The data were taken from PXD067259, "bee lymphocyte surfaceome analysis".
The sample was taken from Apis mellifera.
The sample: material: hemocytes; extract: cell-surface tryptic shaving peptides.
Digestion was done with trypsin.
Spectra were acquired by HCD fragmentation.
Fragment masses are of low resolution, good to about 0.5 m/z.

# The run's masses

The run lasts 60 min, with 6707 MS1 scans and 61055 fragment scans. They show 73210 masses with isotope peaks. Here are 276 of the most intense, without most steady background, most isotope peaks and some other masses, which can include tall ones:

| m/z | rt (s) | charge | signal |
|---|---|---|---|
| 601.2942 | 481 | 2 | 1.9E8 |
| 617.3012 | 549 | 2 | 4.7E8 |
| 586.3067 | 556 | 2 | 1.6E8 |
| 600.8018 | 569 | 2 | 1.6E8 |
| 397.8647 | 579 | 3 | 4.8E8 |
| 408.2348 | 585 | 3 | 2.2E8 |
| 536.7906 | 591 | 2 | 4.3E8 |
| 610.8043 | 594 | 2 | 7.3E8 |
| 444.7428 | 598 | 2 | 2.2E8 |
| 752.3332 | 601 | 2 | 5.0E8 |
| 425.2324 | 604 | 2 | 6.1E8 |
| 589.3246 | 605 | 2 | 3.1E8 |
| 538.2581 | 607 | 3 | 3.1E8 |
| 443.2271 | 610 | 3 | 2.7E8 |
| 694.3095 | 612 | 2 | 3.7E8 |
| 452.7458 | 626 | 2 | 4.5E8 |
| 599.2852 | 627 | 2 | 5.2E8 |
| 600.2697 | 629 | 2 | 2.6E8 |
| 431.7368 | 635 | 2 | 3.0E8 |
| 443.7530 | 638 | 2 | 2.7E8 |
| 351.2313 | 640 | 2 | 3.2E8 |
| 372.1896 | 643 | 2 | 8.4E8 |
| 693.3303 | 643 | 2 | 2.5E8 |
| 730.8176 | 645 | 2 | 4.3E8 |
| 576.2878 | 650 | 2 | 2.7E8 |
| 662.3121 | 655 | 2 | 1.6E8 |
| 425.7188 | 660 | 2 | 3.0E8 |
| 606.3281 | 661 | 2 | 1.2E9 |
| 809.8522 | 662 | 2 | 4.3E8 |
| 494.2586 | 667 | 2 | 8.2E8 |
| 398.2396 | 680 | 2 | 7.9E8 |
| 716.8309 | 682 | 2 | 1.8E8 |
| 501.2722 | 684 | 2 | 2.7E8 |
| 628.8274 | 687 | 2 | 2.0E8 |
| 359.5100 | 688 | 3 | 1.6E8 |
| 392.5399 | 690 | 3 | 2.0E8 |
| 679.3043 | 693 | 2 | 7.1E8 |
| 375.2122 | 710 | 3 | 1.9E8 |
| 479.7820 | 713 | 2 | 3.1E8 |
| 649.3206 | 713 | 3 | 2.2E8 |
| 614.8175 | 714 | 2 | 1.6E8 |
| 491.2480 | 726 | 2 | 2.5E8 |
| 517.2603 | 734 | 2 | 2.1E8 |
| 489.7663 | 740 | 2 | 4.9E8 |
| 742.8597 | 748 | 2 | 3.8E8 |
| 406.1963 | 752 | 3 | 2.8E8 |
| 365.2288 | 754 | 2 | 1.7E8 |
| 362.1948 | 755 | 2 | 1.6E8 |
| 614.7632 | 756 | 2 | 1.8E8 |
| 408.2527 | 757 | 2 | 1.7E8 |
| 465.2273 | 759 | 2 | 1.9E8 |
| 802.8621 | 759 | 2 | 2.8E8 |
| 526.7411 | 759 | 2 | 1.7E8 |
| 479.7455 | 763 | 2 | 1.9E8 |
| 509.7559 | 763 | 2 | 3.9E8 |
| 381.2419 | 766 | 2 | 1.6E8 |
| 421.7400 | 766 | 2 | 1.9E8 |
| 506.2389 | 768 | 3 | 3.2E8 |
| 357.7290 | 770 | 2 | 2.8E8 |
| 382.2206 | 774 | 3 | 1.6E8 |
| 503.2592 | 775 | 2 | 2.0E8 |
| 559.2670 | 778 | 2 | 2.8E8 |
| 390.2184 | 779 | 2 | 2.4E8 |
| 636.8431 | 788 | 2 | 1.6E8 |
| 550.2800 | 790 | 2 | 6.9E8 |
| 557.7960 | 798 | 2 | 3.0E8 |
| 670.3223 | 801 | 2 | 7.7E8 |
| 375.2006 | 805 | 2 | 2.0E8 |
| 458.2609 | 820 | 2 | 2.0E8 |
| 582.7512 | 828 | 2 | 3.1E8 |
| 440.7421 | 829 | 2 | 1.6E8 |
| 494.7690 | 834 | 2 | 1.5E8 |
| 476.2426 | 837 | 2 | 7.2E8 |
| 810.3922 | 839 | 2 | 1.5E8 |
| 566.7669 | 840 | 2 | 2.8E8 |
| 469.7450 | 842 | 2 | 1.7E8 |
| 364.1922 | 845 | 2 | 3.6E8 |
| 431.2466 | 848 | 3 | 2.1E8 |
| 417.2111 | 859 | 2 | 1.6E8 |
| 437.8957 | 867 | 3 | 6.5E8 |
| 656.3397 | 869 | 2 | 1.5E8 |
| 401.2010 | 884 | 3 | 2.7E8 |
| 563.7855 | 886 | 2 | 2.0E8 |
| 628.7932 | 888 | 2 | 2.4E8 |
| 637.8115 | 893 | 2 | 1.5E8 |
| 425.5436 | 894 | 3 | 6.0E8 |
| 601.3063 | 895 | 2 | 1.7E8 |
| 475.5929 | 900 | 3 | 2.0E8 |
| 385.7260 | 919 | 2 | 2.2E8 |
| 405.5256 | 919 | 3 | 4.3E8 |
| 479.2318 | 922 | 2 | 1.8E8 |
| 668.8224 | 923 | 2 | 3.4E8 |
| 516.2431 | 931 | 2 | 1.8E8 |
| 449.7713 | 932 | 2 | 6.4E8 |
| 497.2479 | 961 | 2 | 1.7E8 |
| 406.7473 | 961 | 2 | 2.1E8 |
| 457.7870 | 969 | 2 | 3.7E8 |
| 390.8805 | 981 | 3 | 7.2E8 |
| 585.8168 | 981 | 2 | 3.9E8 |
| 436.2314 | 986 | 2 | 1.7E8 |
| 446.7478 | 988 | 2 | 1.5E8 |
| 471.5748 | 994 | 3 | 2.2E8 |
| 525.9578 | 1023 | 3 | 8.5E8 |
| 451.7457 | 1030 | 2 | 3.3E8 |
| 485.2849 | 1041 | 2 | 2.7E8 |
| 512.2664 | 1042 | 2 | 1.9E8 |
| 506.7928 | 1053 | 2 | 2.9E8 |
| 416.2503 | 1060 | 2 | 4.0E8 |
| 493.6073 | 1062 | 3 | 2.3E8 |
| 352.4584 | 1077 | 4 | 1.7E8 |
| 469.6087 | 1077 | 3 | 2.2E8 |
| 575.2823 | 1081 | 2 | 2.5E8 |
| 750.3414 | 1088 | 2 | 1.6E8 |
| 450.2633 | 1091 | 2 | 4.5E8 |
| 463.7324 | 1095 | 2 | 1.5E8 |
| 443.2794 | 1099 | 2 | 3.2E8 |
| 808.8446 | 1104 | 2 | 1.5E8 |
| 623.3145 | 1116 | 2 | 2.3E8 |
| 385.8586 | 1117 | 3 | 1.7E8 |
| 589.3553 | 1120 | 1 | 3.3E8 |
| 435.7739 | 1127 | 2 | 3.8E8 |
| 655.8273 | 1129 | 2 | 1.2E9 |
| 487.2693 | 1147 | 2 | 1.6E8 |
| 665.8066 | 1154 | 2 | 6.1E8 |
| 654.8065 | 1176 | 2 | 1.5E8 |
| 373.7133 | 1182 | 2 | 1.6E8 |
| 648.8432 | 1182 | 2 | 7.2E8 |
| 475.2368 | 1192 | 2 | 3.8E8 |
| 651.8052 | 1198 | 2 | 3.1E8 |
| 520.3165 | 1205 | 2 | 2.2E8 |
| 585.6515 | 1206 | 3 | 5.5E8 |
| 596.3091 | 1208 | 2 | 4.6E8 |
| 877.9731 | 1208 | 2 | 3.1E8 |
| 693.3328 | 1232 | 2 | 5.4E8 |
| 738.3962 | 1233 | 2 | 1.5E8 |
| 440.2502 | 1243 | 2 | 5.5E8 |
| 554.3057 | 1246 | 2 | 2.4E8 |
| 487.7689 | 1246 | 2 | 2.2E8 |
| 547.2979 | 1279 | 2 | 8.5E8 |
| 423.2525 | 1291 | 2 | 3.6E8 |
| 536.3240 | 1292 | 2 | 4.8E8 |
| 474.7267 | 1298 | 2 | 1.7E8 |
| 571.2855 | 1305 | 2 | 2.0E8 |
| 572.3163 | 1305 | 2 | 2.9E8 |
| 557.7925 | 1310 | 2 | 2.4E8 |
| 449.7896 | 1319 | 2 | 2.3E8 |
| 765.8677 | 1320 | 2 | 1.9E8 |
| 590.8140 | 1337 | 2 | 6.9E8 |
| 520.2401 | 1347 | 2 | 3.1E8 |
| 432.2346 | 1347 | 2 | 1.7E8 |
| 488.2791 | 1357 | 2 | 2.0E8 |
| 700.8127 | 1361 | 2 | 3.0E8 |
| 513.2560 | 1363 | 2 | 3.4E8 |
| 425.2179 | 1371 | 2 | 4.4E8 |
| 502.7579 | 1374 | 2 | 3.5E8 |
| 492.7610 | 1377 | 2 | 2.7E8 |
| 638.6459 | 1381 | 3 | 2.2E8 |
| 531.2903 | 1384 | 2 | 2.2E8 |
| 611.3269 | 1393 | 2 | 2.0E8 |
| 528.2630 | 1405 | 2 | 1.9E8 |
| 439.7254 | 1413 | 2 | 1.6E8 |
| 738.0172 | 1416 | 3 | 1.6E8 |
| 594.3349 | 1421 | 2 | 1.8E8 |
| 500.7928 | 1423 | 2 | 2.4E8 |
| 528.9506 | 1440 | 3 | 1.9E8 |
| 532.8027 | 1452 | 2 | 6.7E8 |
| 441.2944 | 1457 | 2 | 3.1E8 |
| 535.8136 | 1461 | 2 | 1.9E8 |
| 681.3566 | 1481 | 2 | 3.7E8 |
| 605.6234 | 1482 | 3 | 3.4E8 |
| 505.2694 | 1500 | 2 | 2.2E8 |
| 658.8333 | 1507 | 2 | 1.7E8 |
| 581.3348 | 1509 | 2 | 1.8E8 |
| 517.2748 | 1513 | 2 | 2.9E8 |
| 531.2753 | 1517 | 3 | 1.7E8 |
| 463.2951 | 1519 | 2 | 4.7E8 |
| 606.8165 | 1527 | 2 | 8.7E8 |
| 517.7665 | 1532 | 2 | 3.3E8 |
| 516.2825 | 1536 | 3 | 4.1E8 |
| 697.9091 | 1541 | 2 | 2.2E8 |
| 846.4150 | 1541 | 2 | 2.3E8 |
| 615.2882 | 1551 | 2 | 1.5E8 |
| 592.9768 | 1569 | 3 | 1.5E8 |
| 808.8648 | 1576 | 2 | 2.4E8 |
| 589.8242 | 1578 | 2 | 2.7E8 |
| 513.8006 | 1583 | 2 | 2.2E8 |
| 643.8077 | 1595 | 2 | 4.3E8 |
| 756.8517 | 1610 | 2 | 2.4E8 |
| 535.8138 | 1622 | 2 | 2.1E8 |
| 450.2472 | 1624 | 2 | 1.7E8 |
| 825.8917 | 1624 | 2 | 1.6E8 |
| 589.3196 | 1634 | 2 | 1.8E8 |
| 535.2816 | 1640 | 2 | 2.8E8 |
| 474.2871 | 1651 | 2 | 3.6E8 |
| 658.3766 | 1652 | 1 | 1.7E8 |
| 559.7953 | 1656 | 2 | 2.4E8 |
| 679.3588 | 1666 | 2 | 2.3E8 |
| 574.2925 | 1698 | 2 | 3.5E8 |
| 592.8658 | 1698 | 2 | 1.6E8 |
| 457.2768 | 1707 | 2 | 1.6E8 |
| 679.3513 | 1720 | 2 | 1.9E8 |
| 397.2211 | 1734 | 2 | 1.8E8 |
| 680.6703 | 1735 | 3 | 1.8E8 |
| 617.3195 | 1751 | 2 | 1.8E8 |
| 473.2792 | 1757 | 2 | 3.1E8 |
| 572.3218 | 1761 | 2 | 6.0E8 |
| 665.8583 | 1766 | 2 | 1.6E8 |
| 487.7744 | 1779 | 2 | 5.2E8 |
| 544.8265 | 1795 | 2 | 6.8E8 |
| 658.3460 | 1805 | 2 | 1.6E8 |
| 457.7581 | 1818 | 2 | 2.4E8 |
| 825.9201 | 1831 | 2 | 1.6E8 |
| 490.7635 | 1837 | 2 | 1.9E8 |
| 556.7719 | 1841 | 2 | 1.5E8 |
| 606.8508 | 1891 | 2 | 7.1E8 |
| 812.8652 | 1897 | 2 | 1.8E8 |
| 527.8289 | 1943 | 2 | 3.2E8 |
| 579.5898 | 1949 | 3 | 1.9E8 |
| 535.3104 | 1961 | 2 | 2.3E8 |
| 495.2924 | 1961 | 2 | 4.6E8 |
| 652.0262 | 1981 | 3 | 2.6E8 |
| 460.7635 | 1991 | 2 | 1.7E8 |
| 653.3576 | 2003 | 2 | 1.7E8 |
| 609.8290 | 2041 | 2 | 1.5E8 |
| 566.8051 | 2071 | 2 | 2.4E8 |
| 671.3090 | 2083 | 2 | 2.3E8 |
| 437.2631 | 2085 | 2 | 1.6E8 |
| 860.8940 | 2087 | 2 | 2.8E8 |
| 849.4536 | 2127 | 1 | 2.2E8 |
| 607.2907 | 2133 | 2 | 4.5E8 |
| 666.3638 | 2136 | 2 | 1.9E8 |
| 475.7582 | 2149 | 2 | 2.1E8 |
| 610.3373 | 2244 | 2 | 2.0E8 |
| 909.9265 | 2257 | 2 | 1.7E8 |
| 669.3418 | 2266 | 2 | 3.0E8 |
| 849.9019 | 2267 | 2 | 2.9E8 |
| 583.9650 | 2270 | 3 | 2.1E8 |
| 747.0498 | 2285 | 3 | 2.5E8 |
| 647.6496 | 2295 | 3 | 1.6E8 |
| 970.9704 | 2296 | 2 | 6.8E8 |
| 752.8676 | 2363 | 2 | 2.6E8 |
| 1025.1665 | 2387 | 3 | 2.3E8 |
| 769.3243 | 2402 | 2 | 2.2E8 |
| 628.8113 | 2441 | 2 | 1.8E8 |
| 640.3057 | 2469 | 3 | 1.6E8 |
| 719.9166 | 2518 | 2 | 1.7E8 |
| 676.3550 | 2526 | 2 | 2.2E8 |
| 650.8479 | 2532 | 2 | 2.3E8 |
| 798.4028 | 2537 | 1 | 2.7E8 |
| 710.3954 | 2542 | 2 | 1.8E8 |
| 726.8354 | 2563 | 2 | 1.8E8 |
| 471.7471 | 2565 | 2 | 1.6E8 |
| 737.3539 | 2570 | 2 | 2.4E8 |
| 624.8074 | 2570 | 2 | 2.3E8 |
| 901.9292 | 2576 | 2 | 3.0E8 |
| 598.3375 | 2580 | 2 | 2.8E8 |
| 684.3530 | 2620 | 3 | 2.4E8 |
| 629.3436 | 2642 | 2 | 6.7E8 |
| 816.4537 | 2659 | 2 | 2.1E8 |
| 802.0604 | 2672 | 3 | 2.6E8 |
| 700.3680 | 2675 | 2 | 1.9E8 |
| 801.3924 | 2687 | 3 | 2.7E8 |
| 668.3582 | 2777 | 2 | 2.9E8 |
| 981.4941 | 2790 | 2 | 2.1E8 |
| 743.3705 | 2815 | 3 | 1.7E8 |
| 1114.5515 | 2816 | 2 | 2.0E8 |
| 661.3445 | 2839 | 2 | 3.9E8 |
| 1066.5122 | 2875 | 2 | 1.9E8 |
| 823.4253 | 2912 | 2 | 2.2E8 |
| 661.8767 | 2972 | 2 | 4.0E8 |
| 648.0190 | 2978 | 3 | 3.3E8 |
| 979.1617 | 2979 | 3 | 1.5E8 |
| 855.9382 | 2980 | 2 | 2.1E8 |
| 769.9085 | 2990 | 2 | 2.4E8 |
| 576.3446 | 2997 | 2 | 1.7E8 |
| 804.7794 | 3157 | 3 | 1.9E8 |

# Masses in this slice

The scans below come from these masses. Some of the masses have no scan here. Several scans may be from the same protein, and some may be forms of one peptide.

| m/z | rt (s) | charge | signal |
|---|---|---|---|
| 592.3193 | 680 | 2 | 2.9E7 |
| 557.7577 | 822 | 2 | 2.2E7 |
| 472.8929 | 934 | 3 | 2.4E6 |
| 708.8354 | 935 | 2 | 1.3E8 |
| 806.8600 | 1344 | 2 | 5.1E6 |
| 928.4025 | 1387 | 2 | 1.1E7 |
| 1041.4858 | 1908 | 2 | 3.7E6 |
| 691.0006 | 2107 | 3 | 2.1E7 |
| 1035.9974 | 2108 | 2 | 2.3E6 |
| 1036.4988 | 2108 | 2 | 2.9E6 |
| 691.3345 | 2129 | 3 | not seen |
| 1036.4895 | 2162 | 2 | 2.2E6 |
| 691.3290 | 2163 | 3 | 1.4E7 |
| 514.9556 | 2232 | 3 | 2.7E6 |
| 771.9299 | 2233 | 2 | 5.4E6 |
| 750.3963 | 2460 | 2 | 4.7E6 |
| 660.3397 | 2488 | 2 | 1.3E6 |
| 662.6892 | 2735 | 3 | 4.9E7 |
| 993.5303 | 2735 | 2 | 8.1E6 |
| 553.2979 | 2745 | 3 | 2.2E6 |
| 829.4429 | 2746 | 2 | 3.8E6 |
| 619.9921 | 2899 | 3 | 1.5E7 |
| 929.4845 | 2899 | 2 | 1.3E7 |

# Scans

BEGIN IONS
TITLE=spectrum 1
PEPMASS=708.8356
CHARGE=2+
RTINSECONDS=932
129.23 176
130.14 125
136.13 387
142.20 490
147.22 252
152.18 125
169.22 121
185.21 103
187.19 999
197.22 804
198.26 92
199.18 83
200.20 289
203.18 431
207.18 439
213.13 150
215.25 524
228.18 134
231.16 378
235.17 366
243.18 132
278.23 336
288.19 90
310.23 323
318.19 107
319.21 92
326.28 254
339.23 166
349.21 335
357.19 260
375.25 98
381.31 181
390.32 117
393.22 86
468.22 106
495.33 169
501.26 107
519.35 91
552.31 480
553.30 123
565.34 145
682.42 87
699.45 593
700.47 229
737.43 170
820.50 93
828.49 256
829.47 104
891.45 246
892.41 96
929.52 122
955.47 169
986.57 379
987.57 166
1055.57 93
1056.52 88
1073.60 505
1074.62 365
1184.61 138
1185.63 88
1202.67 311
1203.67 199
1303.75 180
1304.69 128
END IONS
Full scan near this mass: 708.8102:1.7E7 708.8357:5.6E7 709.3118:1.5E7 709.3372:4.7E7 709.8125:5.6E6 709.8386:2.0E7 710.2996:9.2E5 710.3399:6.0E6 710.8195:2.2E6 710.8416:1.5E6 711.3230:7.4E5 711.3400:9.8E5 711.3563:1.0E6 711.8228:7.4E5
Candidate peptides:
1. ITESGTEFGNAYK, 99%
Protein: Apolipophorins (LOC408961, A0A7M7SQ18)
Fragment assignments: y1 147.22, y2 310.23, y3 381.31, y4 495.33, y5 552.31, y6 699.45, y7 828.49, y8 929.52, y9 986.57, y10 1073.60, y11 1202.67, y12 1303.75, b2 215.25, y1-H2O 129.23, y6-NH3 682.42, y10-H2O 1055.57, y11-H2O 1184.61, b2-H2O 197.22, b3-H2O 326.28, a2 187.19, Y immonium 136.13, y5 isotope 553.30, y6 isotope 700.47, y7 isotope 829.47, y9 isotope 987.57, y10 isotope 1074.62, y11 isotope 1203.67, y12 isotope 1304.69

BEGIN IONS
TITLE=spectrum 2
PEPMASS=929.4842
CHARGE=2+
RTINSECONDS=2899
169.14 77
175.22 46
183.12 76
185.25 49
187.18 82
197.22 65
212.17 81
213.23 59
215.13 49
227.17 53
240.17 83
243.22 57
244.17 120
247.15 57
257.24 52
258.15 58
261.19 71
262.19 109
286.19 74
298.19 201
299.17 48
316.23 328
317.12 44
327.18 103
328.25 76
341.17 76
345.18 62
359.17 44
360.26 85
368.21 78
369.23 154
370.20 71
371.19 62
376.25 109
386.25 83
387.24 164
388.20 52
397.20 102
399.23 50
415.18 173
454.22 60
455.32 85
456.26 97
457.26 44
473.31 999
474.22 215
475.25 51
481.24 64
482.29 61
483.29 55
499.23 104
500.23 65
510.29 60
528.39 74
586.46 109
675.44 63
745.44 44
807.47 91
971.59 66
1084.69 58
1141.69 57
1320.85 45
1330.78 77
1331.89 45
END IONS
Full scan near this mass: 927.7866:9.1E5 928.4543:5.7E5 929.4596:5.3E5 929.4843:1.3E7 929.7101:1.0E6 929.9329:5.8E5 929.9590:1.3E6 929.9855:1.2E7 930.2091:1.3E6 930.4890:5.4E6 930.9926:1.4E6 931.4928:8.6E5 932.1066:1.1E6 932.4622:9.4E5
Candidate peptides:
1. EADVIFVIEQQIPNDK, 99%
Protein: Apolipophorins (LOC408961, A0A7M7SQ18)
Fragment assignments: y2 262.19, y3 376.25, y4 473.31, y5 586.46, y8 971.59, y9 1084.69, y11 1330.78, b3 316.23, b4 415.18, b5 528.39, b6 675.44, y2-H2O 244.17, y3-NH3 359.17, y4-H2O 455.32, y4-NH3 456.26, b2-H2O 183.12, b3-H2O 298.19, b4-H2O 397.20, b5-H2O 510.29, a4 387.24, y4 isotope 474.22, y11 isotope 1331.89

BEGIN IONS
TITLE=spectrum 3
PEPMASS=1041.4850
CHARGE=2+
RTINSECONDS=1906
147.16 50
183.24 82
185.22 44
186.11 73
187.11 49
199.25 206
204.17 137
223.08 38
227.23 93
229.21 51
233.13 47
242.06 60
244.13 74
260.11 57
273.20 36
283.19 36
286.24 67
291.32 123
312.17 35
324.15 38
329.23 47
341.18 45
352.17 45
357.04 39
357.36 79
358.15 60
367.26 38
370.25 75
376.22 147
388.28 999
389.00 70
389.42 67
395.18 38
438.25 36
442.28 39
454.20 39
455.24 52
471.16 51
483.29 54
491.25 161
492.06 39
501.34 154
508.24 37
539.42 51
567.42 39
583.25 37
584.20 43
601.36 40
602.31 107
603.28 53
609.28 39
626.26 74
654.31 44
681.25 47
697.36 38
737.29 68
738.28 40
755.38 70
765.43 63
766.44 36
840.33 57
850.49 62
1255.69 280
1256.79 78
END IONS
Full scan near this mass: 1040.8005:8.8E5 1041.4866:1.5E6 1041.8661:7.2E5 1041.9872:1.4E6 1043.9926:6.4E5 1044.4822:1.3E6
Candidate peptides:
1. ILGDANNEPYDDYTLPSGK, 99%
Protein: Apolipophorins (LOC408961, A0A7M7SQ18)
Fragment assignments: y1 147.16, y2 204.17, y3 291.32, y4 388.28, y5 501.34, y6 602.31, y7 765.43, y11 1255.69, b2 227.23, y2-H2O 186.11, y3-H2O 273.20, y4-H2O 370.25, y5-H2O 483.29, b6-NH3 567.42, a2 199.25, a5 442.28, y6 isotope 603.28, y7 isotope 766.44, y11 isotope 1256.79

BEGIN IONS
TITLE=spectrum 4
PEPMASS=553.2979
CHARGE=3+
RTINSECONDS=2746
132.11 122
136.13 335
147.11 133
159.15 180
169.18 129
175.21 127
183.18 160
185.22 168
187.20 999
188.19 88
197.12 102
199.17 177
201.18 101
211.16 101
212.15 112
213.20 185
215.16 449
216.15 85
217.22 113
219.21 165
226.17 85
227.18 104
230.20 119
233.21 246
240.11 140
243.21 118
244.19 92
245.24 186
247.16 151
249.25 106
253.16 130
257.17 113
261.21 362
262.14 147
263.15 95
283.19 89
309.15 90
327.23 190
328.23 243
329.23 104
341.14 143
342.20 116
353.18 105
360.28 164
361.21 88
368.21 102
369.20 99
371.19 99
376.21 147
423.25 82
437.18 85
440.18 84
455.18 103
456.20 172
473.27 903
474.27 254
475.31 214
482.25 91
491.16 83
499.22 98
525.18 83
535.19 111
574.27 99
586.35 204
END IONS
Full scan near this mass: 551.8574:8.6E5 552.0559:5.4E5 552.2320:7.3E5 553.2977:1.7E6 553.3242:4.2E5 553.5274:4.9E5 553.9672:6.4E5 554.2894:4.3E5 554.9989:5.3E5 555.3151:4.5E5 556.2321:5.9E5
Relative to scan 2, this peptide measures about 200.08 Da lighter. The peaks in common include that scan's y2, y3, y4 and y5. Shifted by that mass: that scan's b4 to 215.16 (b2 here), b5 to 328.23 (b3 here).
Candidate peptides:
1. DVIFVIEQQIPNDK, 99%
Protein: Apolipophorins (LOC408961, A0A7M7SQ18)
Fragment assignments: y1 147.11, y2 262.14, y3 376.21, y4 473.27, y5 586.35, b2 215.16, b3 328.23, b5 574.27, b2-H2O 197.12, a2 187.20, y4 isotope 474.27

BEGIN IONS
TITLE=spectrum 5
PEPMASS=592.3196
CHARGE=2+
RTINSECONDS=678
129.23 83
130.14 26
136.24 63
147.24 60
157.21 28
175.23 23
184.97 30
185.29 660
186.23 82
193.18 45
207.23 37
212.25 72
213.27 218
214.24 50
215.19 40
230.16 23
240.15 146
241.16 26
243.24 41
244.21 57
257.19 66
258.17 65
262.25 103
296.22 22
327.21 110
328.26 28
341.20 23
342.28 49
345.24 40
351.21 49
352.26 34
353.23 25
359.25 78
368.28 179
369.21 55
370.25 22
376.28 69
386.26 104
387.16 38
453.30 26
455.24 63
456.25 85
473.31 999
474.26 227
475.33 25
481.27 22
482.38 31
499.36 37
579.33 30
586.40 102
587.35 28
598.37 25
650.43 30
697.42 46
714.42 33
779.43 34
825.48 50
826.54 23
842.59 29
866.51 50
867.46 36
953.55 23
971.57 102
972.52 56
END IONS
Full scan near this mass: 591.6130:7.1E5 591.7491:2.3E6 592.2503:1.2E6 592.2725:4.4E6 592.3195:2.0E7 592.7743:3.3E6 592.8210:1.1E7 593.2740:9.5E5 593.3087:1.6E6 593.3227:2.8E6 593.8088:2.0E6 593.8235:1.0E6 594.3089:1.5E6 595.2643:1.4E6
Against scan 4, this peptide measures about 474.25 Da lighter. Shared peaks include that scan's y1, y2, y3, y4 and y5.
Candidate peptides:
1. VIEQQIPNDK, 99%
Protein: Apolipophorins (LOC408961, A0A7M7SQ18)
Fragment assignments: y1 147.24, y2 262.25, y3 376.28, y4 473.31, y5 586.40, y6 714.42, y7 842.59, y8 971.57, b2 213.27, b3 342.28, b5 598.37, y1-H2O 129.23, y2-H2O 244.21, y3-NH3 359.25, y4-NH3 456.25, y6-NH3 697.42, y7-NH3 825.48, y8-H2O 953.55, b4-NH3 453.30, a2 185.29, y4 isotope 474.26, y5 isotope 587.35, y7-NH3 isotope 826.54, y8 isotope 972.52

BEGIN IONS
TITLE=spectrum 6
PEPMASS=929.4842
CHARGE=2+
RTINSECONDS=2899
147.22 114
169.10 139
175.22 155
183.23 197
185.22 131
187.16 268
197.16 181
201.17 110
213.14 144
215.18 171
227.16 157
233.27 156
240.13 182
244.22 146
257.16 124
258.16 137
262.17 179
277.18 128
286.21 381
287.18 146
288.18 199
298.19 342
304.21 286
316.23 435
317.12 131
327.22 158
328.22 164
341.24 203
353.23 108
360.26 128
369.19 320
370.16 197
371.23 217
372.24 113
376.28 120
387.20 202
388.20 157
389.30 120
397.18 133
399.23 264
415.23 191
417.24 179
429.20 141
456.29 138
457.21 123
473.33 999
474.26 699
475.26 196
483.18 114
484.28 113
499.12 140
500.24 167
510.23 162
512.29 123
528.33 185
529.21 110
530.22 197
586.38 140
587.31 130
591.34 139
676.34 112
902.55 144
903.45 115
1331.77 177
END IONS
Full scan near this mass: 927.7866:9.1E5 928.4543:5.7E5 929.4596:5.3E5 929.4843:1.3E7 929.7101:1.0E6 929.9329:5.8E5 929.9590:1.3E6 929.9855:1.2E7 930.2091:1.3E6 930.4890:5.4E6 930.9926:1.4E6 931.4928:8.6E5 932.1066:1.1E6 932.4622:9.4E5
Same precursor as scan 2 and at about the same time. Shared peaks include that scan's b3, b4, b5, y2, y3, y4 and y5.
Candidate peptides:
1. EADVIFVIEQQIPNDK, 99%
Protein: Apolipophorins (LOC408961, A0A7M7SQ18)
Fragment assignments: y1 147.22, y2 262.17, y3 376.28, y4 473.33, y5 586.38, b2 201.17, b3 316.23, b4 415.23, b5 528.33, y2-H2O 244.22, y4-NH3 456.29, b3-H2O 298.19, b4-H2O 397.18, b5-H2O 510.23, a3 288.18, a4 387.20, a5 500.24

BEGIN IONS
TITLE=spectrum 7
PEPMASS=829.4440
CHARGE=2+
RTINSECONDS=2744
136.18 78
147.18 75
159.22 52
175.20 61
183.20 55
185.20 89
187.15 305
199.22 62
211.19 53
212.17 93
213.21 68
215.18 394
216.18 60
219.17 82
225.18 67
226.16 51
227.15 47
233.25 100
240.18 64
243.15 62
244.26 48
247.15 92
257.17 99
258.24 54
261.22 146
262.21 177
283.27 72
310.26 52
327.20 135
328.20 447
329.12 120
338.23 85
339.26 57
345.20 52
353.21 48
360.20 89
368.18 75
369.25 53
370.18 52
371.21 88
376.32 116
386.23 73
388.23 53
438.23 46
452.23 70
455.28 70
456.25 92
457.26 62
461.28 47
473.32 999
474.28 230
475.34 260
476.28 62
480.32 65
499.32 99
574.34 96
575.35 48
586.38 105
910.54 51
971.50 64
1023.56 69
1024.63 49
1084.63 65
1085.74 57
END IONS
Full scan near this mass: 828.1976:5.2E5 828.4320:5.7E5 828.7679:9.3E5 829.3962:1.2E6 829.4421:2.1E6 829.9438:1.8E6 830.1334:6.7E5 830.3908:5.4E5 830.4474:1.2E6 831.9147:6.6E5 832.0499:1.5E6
Same neutral mass as scan 4, at another charge and at about the same time. The peaks in common include scan 4's b2, b3, b5, y1, y2, y3, y4 and y5.
Candidate peptides:
1. DVIFVIEQQIPNDK, 99%
Protein: Apolipophorins (LOC408961, A0A7M7SQ18)
Fragment assignments: y1 147.18, y2 262.21, y3 376.32, y4 473.32, y5 586.38, y8 971.50, y9 1084.63, b2 215.18, b3 328.20, b4 475.34, b5 574.34, y4-H2O 455.28, y4-NH3 456.25, b3-H2O 310.26, a2 187.15, y4 isotope 474.28, b4 isotope 476.28, b5 isotope 575.35, y9 isotope 1085.74

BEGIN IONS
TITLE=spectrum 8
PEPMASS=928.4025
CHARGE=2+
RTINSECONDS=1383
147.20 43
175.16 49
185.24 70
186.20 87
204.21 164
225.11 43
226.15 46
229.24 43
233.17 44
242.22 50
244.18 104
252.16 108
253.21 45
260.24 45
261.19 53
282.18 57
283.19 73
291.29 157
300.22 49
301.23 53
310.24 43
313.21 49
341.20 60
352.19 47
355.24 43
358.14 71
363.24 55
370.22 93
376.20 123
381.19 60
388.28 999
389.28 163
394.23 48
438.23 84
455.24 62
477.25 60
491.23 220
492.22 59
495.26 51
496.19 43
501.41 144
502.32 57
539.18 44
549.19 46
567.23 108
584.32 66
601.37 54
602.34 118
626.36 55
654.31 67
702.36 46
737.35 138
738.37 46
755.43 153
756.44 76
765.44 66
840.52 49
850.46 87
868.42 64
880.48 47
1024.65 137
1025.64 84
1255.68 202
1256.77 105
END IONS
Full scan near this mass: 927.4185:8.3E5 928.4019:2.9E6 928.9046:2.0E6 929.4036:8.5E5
Compared with scan 3, the neutral mass is about 226.16 Da lighter. The peaks in common include scan 3's y1, y2, y3, y4, y5, y6, y7 and y11.
Candidate peptides:
1. GDANNEPYDDYTLPSGK, 99%
Protein: Apolipophorins (LOC408961, A0A7M7SQ18)
Fragment assignments: y1 147.20, y2 204.21, y3 291.29, y4 388.28, y5 501.41, y6 602.34, y7 765.44, y8 880.48, y11 1255.68, b3 244.18, b4 358.14, b6 601.37, y2-H2O 186.20, y4-H2O 370.22, b3-H2O 226.15, b4-NH3 341.20, b5-NH3 455.24, b6-NH3 584.32, y4 isotope 389.28, y5 isotope 502.32, y11 isotope 1256.77

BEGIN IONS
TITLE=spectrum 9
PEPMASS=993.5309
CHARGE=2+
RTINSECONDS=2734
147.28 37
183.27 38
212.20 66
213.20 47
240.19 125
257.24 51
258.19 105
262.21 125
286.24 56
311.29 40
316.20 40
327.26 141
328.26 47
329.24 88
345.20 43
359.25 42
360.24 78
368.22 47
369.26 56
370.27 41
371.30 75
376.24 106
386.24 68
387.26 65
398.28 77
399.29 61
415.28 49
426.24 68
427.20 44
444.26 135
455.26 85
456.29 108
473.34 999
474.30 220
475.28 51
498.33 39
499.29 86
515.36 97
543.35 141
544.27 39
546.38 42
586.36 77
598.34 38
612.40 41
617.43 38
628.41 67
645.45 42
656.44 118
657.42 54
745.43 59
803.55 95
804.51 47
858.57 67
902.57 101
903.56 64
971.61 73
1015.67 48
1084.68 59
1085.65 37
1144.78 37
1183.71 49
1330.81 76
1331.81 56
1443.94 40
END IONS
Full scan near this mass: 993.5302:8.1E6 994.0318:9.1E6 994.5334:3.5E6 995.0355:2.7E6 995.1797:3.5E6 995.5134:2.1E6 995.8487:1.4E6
Against scan 2, the neutral mass is about 128.09 Da heavier. Shared peaks include scan 2's y2, y3, y4, y5, y8, y9 and y11. Moved by the same mass: that scan's b3 to 444.26 (b4 here), b4 to 543.35 (b5 here), b5 to 656.44 (b6 here), b6 to 803.55 (b7 here).
Candidate peptides:
1. KEADVIFVIEQQIPNDK, 99%
Protein: Apolipophorins (LOC408961, A0A7M7SQ18)
Fragment assignments: y1 147.28, y2 262.21, y3 376.24, y4 473.34, y5 586.36, y8 971.61, y9 1084.68, y10 1183.71, y11 1330.81, y12 1443.94, b2 258.19, b3 329.24, b4 444.26, b5 543.35, b6 656.44, b7 803.55, b8 902.57, b9 1015.67, b10 1144.78, y3-NH3 359.25, y4-H2O 455.26, y4-NH3 456.29, b2-H2O 240.19, b3-H2O 311.29, b4-H2O 426.24, a5 515.36, a6 628.41, y4 isotope 474.30, b5 isotope 544.27, b6 isotope 657.42, b7 isotope 804.51, b8 isotope 903.56, y9 isotope 1085.65, y11 isotope 1331.81

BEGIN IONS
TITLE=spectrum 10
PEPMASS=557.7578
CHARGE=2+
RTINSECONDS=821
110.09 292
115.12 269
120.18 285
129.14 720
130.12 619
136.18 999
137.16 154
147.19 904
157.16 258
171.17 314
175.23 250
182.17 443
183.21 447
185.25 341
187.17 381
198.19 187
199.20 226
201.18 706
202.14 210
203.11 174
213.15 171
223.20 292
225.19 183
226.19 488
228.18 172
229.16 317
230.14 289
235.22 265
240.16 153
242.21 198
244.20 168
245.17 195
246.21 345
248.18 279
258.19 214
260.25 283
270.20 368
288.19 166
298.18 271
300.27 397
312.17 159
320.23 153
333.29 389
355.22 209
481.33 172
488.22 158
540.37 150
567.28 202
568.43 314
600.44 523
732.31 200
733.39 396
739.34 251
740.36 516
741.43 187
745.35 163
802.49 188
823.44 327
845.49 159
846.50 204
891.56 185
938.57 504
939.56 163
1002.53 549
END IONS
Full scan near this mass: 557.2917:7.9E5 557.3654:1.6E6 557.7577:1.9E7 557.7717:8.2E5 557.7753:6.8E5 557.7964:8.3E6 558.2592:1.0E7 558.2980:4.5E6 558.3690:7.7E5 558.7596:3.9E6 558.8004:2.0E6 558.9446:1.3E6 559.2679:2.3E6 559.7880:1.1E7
Candidate peptides:
1. IDM[Oxidation]GDSFSVK, 99%
Protein: Apolipophorins (LOC408961, A0A7M7SQ18)
Fragment assignments: y1 147.19, y2 246.21, y3 333.29, y5 567.28, y7 739.34, b2 229.16, y1-H2O 129.14, y2-H2O 228.18, a2 201.18, F immonium 120.18

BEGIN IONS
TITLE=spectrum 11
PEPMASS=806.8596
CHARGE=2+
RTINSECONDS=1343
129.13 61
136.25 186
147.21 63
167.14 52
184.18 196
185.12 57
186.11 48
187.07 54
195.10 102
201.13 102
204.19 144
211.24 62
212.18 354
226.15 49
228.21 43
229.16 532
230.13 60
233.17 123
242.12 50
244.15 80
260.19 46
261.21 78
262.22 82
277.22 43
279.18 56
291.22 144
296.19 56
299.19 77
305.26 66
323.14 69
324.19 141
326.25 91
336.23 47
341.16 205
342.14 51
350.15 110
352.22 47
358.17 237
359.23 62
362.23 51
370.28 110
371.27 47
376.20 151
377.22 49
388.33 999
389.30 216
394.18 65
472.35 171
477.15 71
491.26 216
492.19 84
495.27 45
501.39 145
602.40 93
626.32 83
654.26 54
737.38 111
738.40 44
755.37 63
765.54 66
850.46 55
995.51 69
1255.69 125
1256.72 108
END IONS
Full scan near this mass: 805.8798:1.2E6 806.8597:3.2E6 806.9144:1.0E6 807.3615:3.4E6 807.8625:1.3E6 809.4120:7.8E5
Against scan 8, the neutral mass is about 243.09 Da lighter. Shared peaks include scan 8's y1, y2, y3, y4, y5, y6, y7 and y11. Shifted by that mass: scan 8's b6 to 358.17 (b3 here).
Candidate peptides:
1. NNEPYDDYTLPSGK, 99%
Protein: Apolipophorins (LOC408961, A0A7M7SQ18)
Fragment assignments: y1 147.21, y2 204.19, y3 291.22, y4 388.33, y5 501.39, y6 602.40, y7 765.54, y9 995.51, y11 1255.69, b2 229.16, b3 358.17, y1-H2O 129.13, y2-NH3 187.07, y4-H2O 370.28, b2-H2O 211.24, b2-NH3 212.18, b3-NH3 341.16, a2 201.13, Y immonium 136.25, b3 isotope 359.23, y4 isotope 389.30, y11 isotope 1256.72

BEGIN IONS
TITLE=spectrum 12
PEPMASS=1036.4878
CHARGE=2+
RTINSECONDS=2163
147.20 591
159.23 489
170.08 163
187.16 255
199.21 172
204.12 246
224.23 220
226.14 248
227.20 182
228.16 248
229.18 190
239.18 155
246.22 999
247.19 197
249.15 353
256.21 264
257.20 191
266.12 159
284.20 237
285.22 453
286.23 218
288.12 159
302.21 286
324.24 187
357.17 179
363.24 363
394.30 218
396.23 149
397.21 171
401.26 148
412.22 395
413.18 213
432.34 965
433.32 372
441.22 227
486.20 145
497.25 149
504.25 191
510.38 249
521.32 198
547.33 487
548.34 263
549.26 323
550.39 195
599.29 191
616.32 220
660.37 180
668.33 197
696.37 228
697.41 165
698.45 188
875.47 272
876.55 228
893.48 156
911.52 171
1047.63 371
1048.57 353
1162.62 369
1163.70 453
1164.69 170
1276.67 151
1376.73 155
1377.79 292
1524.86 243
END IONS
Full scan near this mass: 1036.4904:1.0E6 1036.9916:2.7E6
Candidate peptides:
1. WPQHFTLN[Deamidated]GDTNIDGEVK, 90%
Protein: Apolipophorins (LOC408961, A0A7M7SQ18)
Fragment assignments: y1 147.20, y2 246.22, y4 432.34, y5 547.33, y6 660.37, y8 875.47, y10 1047.63, y11 1162.62, y13 1376.73, b2 284.20, b3 412.22, b4 549.26, b5 696.37, b10++ 599.29, y2-H2O 228.16, y3-H2O 357.17, b2-H2O 266.12, b3-H2O 394.30, b7-NH3 893.48, a2 256.21, a4 521.32, a5 668.33, y4 isotope 433.32

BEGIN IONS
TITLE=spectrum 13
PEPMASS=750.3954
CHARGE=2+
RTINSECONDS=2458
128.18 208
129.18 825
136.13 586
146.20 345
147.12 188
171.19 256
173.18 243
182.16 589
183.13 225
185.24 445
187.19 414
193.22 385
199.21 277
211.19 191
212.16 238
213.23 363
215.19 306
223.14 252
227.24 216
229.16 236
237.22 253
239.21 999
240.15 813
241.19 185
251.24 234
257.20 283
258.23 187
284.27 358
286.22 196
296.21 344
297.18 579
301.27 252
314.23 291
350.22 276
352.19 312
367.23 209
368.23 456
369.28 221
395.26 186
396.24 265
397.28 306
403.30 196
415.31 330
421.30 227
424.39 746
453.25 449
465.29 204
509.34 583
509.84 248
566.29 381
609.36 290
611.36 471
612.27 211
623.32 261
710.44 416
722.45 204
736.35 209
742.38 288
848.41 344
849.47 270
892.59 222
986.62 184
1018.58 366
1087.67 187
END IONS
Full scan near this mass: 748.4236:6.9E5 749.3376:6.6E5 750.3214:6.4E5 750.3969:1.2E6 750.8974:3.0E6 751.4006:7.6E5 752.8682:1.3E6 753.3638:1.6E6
Candidate peptides:
1. QQGVTDVHIGLIGY, 99%
Protein: Apolipophorins (LOC408961, A0A7M7SQ18)
Fragment assignments: y1 182.16, y2 239.21, y3 352.19, y4 465.29, y9 986.62, y10 1087.67, b2 257.20, b3 314.23, b3-H2O 296.21, b3-NH3 297.18, b4-H2O 395.26, b4-NH3 396.24, b6-H2O 611.36, b7-H2O 710.44, a2 229.16, a3 286.22, Y immonium 136.13

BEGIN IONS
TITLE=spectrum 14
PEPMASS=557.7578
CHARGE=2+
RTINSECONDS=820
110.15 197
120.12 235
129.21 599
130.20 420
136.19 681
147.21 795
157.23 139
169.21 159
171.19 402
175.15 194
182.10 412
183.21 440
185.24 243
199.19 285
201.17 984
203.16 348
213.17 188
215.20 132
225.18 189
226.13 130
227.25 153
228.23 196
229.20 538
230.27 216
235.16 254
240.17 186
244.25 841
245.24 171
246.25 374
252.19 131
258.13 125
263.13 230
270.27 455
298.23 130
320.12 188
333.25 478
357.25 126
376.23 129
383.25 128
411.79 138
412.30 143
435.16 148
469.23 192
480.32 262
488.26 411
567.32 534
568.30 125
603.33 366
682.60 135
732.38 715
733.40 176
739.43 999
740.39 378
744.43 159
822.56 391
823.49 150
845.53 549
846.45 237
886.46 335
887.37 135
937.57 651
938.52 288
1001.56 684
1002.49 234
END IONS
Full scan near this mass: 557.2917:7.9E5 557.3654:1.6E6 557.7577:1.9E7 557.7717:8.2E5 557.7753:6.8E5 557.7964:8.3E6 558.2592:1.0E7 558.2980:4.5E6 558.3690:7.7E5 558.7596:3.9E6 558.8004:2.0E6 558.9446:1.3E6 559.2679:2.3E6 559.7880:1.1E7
The same precursor as scan 10 and at about the same time. The peaks in common include scan 10's b2, y1, y2, y3, y5 and y7.
Candidate peptides:
1. IDM[Oxidation]GDSFSVK, 99%
Protein: Apolipophorins (LOC408961, A0A7M7SQ18)
Fragment assignments: y1 147.21, y2 246.25, y3 333.25, y4 480.32, y5 567.32, y7 739.43, y8 886.46, y9 1001.56, b2 229.20, b3 376.23, y1-H2O 129.21, y2-H2O 228.23, a2 201.17, F immonium 120.12, y5 isotope 568.30, y7 isotope 740.39, y8 isotope 887.37, y9 isotope 1002.49

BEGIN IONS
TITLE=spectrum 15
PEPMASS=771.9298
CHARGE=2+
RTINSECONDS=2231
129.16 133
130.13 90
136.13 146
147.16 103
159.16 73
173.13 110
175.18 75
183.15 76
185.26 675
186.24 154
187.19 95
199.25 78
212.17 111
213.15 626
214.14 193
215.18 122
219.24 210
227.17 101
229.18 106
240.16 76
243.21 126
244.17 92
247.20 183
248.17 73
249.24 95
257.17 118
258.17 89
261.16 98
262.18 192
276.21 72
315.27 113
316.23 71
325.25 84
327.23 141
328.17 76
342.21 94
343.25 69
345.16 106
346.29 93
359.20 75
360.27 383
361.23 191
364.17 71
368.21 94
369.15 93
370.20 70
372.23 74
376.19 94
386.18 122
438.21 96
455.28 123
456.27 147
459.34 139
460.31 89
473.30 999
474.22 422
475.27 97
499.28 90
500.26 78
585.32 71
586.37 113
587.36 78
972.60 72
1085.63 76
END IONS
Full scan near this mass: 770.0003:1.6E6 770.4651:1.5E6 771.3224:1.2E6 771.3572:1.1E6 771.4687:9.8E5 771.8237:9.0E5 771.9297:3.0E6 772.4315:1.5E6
Against scan 4, this peptide measures about 115.03 Da lighter. Shared peaks include scan 4's y1, y2, y3, y4 and y5. Moved by the same mass: scan 4's b3 to 213.15 (b2 here), b5 to 459.34 (b4 here).
Candidate peptides:
1. VIFVIEQQIPNDK, 99%
Protein: Apolipophorins (LOC408961, A0A7M7SQ18)
Fragment assignments: y1 147.16, y2 262.18, y3 376.19, y4 473.30, y5 586.37, b2 213.15, b3 360.27, b4 459.34, y1-H2O 129.16, y3-NH3 359.20, y4-H2O 455.28, y4-NH3 456.27, b3-H2O 342.21, a2 185.26, y4 isotope 474.22

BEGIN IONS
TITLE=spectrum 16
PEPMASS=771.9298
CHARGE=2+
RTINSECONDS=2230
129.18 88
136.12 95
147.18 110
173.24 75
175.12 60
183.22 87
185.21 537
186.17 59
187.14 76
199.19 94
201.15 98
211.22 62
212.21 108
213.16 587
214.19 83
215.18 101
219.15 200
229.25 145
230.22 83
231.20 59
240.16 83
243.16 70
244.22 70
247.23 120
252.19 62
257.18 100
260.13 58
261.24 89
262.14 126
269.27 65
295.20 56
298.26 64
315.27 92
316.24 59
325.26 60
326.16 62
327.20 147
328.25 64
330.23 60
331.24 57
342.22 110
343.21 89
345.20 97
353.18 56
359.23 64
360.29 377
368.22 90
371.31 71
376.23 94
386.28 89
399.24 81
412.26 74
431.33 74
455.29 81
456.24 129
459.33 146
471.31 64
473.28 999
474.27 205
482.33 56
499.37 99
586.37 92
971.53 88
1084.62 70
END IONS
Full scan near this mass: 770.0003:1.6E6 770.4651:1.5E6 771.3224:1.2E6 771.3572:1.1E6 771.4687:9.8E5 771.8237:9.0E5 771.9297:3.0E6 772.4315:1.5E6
Same precursor as scan 15 and at about the same time. The peaks in common include scan 15's b2, b3, b4, y1, y2, y3, y4 and y5.
Candidate peptides:
1. VIFVIEQQIPNDK, 99%
Protein: Apolipophorins (LOC408961, A0A7M7SQ18)
Fragment assignments: y1 147.18, y2 262.14, y3 376.23, y4 473.28, y5 586.37, y8 971.53, y9 1084.62, b2 213.16, b3 360.29, b4 459.33, y1-H2O 129.18, y3-NH3 359.23, y4-H2O 455.29, y4-NH3 456.24, b3-H2O 342.22, a2 185.21, a4 431.33, y4 isotope 474.27

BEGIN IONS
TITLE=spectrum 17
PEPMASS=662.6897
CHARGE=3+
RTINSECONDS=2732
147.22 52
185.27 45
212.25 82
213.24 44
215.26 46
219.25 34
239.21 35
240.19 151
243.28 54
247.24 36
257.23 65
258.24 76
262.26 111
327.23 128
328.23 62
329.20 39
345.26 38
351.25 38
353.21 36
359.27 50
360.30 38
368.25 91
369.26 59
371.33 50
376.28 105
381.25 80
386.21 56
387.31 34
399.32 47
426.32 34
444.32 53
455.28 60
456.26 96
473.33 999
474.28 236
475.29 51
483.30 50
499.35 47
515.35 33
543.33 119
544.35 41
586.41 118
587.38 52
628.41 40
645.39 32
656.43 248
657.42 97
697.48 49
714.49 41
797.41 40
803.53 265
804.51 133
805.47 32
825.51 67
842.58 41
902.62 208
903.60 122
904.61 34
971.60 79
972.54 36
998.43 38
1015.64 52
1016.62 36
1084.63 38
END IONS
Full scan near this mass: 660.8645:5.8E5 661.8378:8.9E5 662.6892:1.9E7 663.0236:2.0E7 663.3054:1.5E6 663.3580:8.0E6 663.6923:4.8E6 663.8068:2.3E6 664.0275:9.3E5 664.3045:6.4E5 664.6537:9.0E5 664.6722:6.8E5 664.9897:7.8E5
The same neutral mass as scan 9, at another charge and at about the same time. Recurring here: scan 9's b9, y1, y2, y3, y4, y5, y8 and y9.
Candidate peptides:
1. KEADVIFVIEQQIPNDK, 99%
Protein: Apolipophorins (LOC408961, A0A7M7SQ18)
Fragment assignments: y1 147.22, y2 262.26, y3 376.28, y4 473.33, y5 586.41, y6 714.49, y7 842.58, y8 971.60, y9 1084.63, b2 258.24, b4 444.32, b5 543.33, b6 656.43, b7 803.53, b8 902.62, b9 1015.64, y3-NH3 359.27, y4-H2O 455.28, y4-NH3 456.26, y6-NH3 697.48, y7-NH3 825.51, b2-H2O 240.19, b4-H2O 426.32, y4 isotope 474.28, b5 isotope 544.35, y5 isotope 587.38, b6 isotope 657.42, b7 isotope 804.51, b8 isotope 903.60, y8 isotope 972.54, b9 isotope 1016.62

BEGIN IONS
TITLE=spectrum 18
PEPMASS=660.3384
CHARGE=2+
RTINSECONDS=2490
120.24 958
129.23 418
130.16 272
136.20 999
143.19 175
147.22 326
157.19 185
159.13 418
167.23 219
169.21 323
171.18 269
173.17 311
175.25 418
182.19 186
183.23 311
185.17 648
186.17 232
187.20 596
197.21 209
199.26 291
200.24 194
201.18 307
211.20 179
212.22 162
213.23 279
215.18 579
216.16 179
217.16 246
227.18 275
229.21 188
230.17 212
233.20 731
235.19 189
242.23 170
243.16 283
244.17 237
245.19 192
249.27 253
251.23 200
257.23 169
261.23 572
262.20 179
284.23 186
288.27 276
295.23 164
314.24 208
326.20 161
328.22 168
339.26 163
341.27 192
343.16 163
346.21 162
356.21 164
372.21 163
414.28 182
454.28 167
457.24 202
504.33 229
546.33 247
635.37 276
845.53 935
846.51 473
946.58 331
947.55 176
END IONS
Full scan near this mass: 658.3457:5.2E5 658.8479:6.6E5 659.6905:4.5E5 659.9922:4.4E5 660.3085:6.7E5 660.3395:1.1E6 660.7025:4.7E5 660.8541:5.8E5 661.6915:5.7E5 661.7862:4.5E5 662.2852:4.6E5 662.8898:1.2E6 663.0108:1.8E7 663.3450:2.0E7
Candidate peptides:
1. EMITPLMSELR, 99%
Protein: Apolipophorins (LOC408961, A0A7M7SQ18)
Fragment assignments: y1 175.25, y2 288.27, y4 504.33, y5 635.37, y7 845.53, y8 946.58, b2 261.23, y1-H2O 157.19, b2-H2O 243.16, b3-H2O 356.21, b4-H2O 457.24, a2 233.20, a3 346.21, y7 isotope 846.51, y8 isotope 947.55

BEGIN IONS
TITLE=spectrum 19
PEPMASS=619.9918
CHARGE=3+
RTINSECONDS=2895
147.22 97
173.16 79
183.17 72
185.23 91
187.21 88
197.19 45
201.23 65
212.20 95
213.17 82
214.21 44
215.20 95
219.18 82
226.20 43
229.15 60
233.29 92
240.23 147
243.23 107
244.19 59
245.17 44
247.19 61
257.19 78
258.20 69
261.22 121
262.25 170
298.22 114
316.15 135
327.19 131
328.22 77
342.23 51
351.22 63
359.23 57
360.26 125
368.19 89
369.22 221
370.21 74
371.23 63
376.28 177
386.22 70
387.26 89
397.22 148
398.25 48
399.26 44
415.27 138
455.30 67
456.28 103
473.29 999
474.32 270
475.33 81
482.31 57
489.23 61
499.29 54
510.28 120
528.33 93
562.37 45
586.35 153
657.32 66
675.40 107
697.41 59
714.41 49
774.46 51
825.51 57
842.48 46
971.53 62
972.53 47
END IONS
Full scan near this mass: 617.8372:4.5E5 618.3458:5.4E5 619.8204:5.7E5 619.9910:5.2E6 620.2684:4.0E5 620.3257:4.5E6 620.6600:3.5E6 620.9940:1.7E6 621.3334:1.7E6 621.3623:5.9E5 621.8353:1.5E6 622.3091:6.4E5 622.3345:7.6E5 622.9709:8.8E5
Same neutral mass as scan 2, in a different charge state and at about the same time. Shared peaks include scan 2's b4, b5, b6, y2, y3, y4, y5 and y8.
Candidate peptides:
1. EADVIFVIEQQIPNDK, 99%
Protein: Apolipophorins (LOC408961, A0A7M7SQ18)
Fragment assignments: y1 147.22, y2 262.25, y3 376.28, y4 473.29, y5 586.35, y6 714.41, y7 842.48, y8 971.53, b2 201.23, b3 316.15, b4 415.27, b5 528.33, b6 675.40, b7 774.46, y3-NH3 359.23, y4-H2O 455.30, y4-NH3 456.28, y6-NH3 697.41, y7-NH3 825.51, b2-H2O 183.17, b3-H2O 298.22, b4-H2O 397.22, b5-H2O 510.28, a2 173.16, a4 387.26, b4-H2O isotope 398.25, y4 isotope 474.32, y8 isotope 972.53

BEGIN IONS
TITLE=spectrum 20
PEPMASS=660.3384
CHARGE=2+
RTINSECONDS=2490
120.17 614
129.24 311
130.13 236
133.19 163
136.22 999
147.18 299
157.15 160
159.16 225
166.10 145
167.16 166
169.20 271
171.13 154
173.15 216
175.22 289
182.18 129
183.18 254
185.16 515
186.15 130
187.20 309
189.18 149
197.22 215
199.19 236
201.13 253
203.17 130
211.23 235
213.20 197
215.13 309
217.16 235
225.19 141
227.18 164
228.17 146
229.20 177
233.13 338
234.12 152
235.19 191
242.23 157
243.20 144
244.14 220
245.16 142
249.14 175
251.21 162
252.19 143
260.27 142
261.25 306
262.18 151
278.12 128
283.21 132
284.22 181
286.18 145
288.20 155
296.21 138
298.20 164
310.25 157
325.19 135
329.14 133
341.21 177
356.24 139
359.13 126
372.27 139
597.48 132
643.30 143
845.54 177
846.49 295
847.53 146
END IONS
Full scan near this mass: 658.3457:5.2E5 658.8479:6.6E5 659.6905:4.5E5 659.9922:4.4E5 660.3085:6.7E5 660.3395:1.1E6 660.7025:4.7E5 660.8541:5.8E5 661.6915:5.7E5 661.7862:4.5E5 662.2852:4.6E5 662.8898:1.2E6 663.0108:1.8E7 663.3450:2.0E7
Candidate peptides:
1. EMITPLMSELR, 45%
2. anything else, 55%
Protein: Apolipophorins (LOC408961, A0A7M7SQ18), if the peptide is right
Fragment assignments: y1 175.22, y2 288.20, y7 845.54, b2 261.25, y1-H2O 157.15, b3-H2O 356.24, a2 233.13

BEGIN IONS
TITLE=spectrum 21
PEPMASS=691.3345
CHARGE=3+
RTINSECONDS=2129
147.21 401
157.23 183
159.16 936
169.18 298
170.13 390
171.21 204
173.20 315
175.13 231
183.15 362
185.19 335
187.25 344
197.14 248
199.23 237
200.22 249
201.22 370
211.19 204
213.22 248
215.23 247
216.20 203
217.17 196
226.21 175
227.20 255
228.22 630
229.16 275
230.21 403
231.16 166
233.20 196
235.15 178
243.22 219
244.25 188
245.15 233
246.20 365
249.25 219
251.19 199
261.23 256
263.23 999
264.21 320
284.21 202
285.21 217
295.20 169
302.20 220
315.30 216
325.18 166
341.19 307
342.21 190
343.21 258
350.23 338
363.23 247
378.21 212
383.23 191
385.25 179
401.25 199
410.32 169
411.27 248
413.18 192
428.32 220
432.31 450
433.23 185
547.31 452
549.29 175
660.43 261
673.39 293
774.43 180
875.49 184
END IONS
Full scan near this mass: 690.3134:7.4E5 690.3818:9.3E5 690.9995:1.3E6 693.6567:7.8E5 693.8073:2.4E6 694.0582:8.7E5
Candidate peptides:
1. WPQHFTLNGDTNIDGEVK at M+1, 98%
Protein: Apolipophorins (LOC408961, A0A7M7SQ18)
Fragment assignments: y1 147.21, y2 246.20, y4 432.31, y5 547.31, y6 660.43, y7 774.43, y8 875.49, b2 284.21, b4 549.29, y2-H2O 228.22, W immonium 159.16

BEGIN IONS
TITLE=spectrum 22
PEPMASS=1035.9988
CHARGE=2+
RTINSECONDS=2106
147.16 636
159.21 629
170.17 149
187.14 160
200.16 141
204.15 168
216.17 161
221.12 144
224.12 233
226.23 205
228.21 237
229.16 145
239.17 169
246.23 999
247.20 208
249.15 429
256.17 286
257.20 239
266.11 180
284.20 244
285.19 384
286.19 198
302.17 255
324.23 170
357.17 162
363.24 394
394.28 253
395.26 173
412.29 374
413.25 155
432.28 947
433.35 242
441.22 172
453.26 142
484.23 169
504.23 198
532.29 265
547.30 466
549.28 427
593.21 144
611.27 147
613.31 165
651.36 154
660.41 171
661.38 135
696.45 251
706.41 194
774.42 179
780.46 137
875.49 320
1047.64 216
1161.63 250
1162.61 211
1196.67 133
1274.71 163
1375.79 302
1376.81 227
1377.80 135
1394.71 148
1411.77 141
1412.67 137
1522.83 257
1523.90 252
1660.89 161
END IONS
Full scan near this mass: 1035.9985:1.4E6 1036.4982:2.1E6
Relative to scan 12, the neutral mass is about 0.98 Da lighter. Recurring here: that scan's b5, y1, y2, y4, y5, y6, y8 and y10.
Candidate peptides:
1. WPQHFTLNGDTNIDGEVK, 99%
Protein: Apolipophorins (LOC408961, A0A7M7SQ18)
Fragment assignments: y1 147.16, y2 246.23, y4 432.28, y5 547.30, y6 660.41, y7 774.42, y8 875.49, y10 1047.64, y11 1161.63, y12 1274.71, y13 1375.79, y14 1522.83, b2 284.20, b3 412.29, b4 549.28, b5 696.45, b10 1196.67, b12 1411.77, b12++ 706.41, y2-H2O 228.21, y3-H2O 357.17, b2-H2O 266.11, b3-H2O 394.28, b4-NH3 532.29, b6-NH3 780.46, b12-NH3 1394.71, a2 256.17, y4 isotope 433.35, y11 isotope 1162.61, y13 isotope 1376.81, b12 isotope 1412.67, y14 isotope 1523.90

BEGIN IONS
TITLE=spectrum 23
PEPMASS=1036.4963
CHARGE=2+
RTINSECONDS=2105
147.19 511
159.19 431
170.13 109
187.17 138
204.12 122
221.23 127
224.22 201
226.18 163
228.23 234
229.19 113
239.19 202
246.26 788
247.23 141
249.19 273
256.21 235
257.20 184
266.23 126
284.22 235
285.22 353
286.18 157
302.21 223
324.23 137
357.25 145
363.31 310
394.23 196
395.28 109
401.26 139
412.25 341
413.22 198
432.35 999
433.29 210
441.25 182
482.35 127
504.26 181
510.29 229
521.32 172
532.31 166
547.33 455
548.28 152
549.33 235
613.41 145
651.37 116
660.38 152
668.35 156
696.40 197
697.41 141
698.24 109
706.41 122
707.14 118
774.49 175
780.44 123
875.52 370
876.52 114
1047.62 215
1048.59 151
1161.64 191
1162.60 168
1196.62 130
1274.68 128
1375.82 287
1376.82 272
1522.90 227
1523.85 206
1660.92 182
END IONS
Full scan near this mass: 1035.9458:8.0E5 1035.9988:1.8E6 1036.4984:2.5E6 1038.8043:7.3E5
Candidate peptides:
1. WPQHFTLNGDTNIDGEVK at M+1, 98%
Protein: Apolipophorins (LOC408961, A0A7M7SQ18)
Fragment assignments: y1 147.19, y2 246.26, y4 432.35, y5 547.33, y6 660.38, y7 774.49, y8 875.52, y10 1047.62, y11 1161.64, y12 1274.68, y13 1375.82, y14 1522.90, b2 284.22, b3 412.25, b4 549.33, b5 696.40, b10 1196.62, b12++ 706.41, y2-H2O 228.23, y3-H2O 357.25, b2-H2O 266.23, b3-H2O 394.23, b4-NH3 532.31, b6-NH3 780.44, a2 256.21, a4 521.32, a5 668.35, y4 isotope 433.29, y5 isotope 548.28, y8 isotope 876.52, y10 isotope 1048.59, y11 isotope 1162.60, y13 isotope 1376.82, y14 isotope 1523.85

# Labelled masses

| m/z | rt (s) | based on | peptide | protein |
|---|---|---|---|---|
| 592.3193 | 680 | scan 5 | VIEQQIPNDK | Apolipophorins (A0A7M7SQ18) |
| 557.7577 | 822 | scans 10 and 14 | IDM[Oxidation]GDSFSVK | Apolipophorins (A0A7M7SQ18) |
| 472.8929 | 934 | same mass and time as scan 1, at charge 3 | ITESGTEFGNAYK | Apolipophorins (A0A7M7SQ18) |
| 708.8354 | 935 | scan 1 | ITESGTEFGNAYK | Apolipophorins (A0A7M7SQ18) |
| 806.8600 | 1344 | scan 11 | NNEPYDDYTLPSGK | Apolipophorins (A0A7M7SQ18) |
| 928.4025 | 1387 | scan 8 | GDANNEPYDDYTLPSGK | Apolipophorins (A0A7M7SQ18) |
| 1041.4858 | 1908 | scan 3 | ILGDANNEPYDDYTLPSGK | Apolipophorins (A0A7M7SQ18) |
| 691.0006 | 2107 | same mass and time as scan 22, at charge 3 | WPQHFTLNGDTNIDGEVK | Apolipophorins (A0A7M7SQ18) |
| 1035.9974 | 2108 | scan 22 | WPQHFTLNGDTNIDGEVK | Apolipophorins (A0A7M7SQ18) |
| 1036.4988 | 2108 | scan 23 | WPQHFTLNGDTNIDGEVK at M+1 | Apolipophorins (A0A7M7SQ18) |
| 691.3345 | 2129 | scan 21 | WPQHFTLNGDTNIDGEVK at M+1 | Apolipophorins (A0A7M7SQ18) |
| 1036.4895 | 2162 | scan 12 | WPQHFTLN[Deamidated]GDTNIDGEVK | Apolipophorins (A0A7M7SQ18) |
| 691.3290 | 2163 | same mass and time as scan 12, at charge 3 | WPQHFTLN[Deamidated]GDTNIDGEVK | Apolipophorins (A0A7M7SQ18) |
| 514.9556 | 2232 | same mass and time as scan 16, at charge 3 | VIFVIEQQIPNDK | Apolipophorins (A0A7M7SQ18) |
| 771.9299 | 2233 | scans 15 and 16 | VIFVIEQQIPNDK | Apolipophorins (A0A7M7SQ18) |
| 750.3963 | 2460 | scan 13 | QQGVTDVHIGLIGY | Apolipophorins (A0A7M7SQ18) |
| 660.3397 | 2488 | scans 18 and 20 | EMITPLMSELR | Apolipophorins (A0A7M7SQ18) |
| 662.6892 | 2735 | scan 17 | KEADVIFVIEQQIPNDK | Apolipophorins (A0A7M7SQ18) |
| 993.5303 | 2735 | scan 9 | KEADVIFVIEQQIPNDK | Apolipophorins (A0A7M7SQ18) |
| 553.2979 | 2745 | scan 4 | DVIFVIEQQIPNDK | Apolipophorins (A0A7M7SQ18) |
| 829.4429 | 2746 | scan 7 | DVIFVIEQQIPNDK | Apolipophorins (A0A7M7SQ18) |
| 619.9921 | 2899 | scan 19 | EADVIFVIEQQIPNDK | Apolipophorins (A0A7M7SQ18) |
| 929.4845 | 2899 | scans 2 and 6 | EADVIFVIEQQIPNDK | Apolipophorins (A0A7M7SQ18) |

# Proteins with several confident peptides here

- Scans 1, 2, 3, 4, 5, 6, 7, 8, 9, 10, 11, 12, 13, 14, 15, 16, 17, 18, 19, 21, 22 and 23: 13 peptides of Apolipophorins (LOC408961, A0A7M7SQ18). These scans cover residues 2938-2969, 3064-3073, 3077-3093, 3097-3107, 3112-3125 and 3131-3148 of its 3382 residues. Scan 20 may belong here too.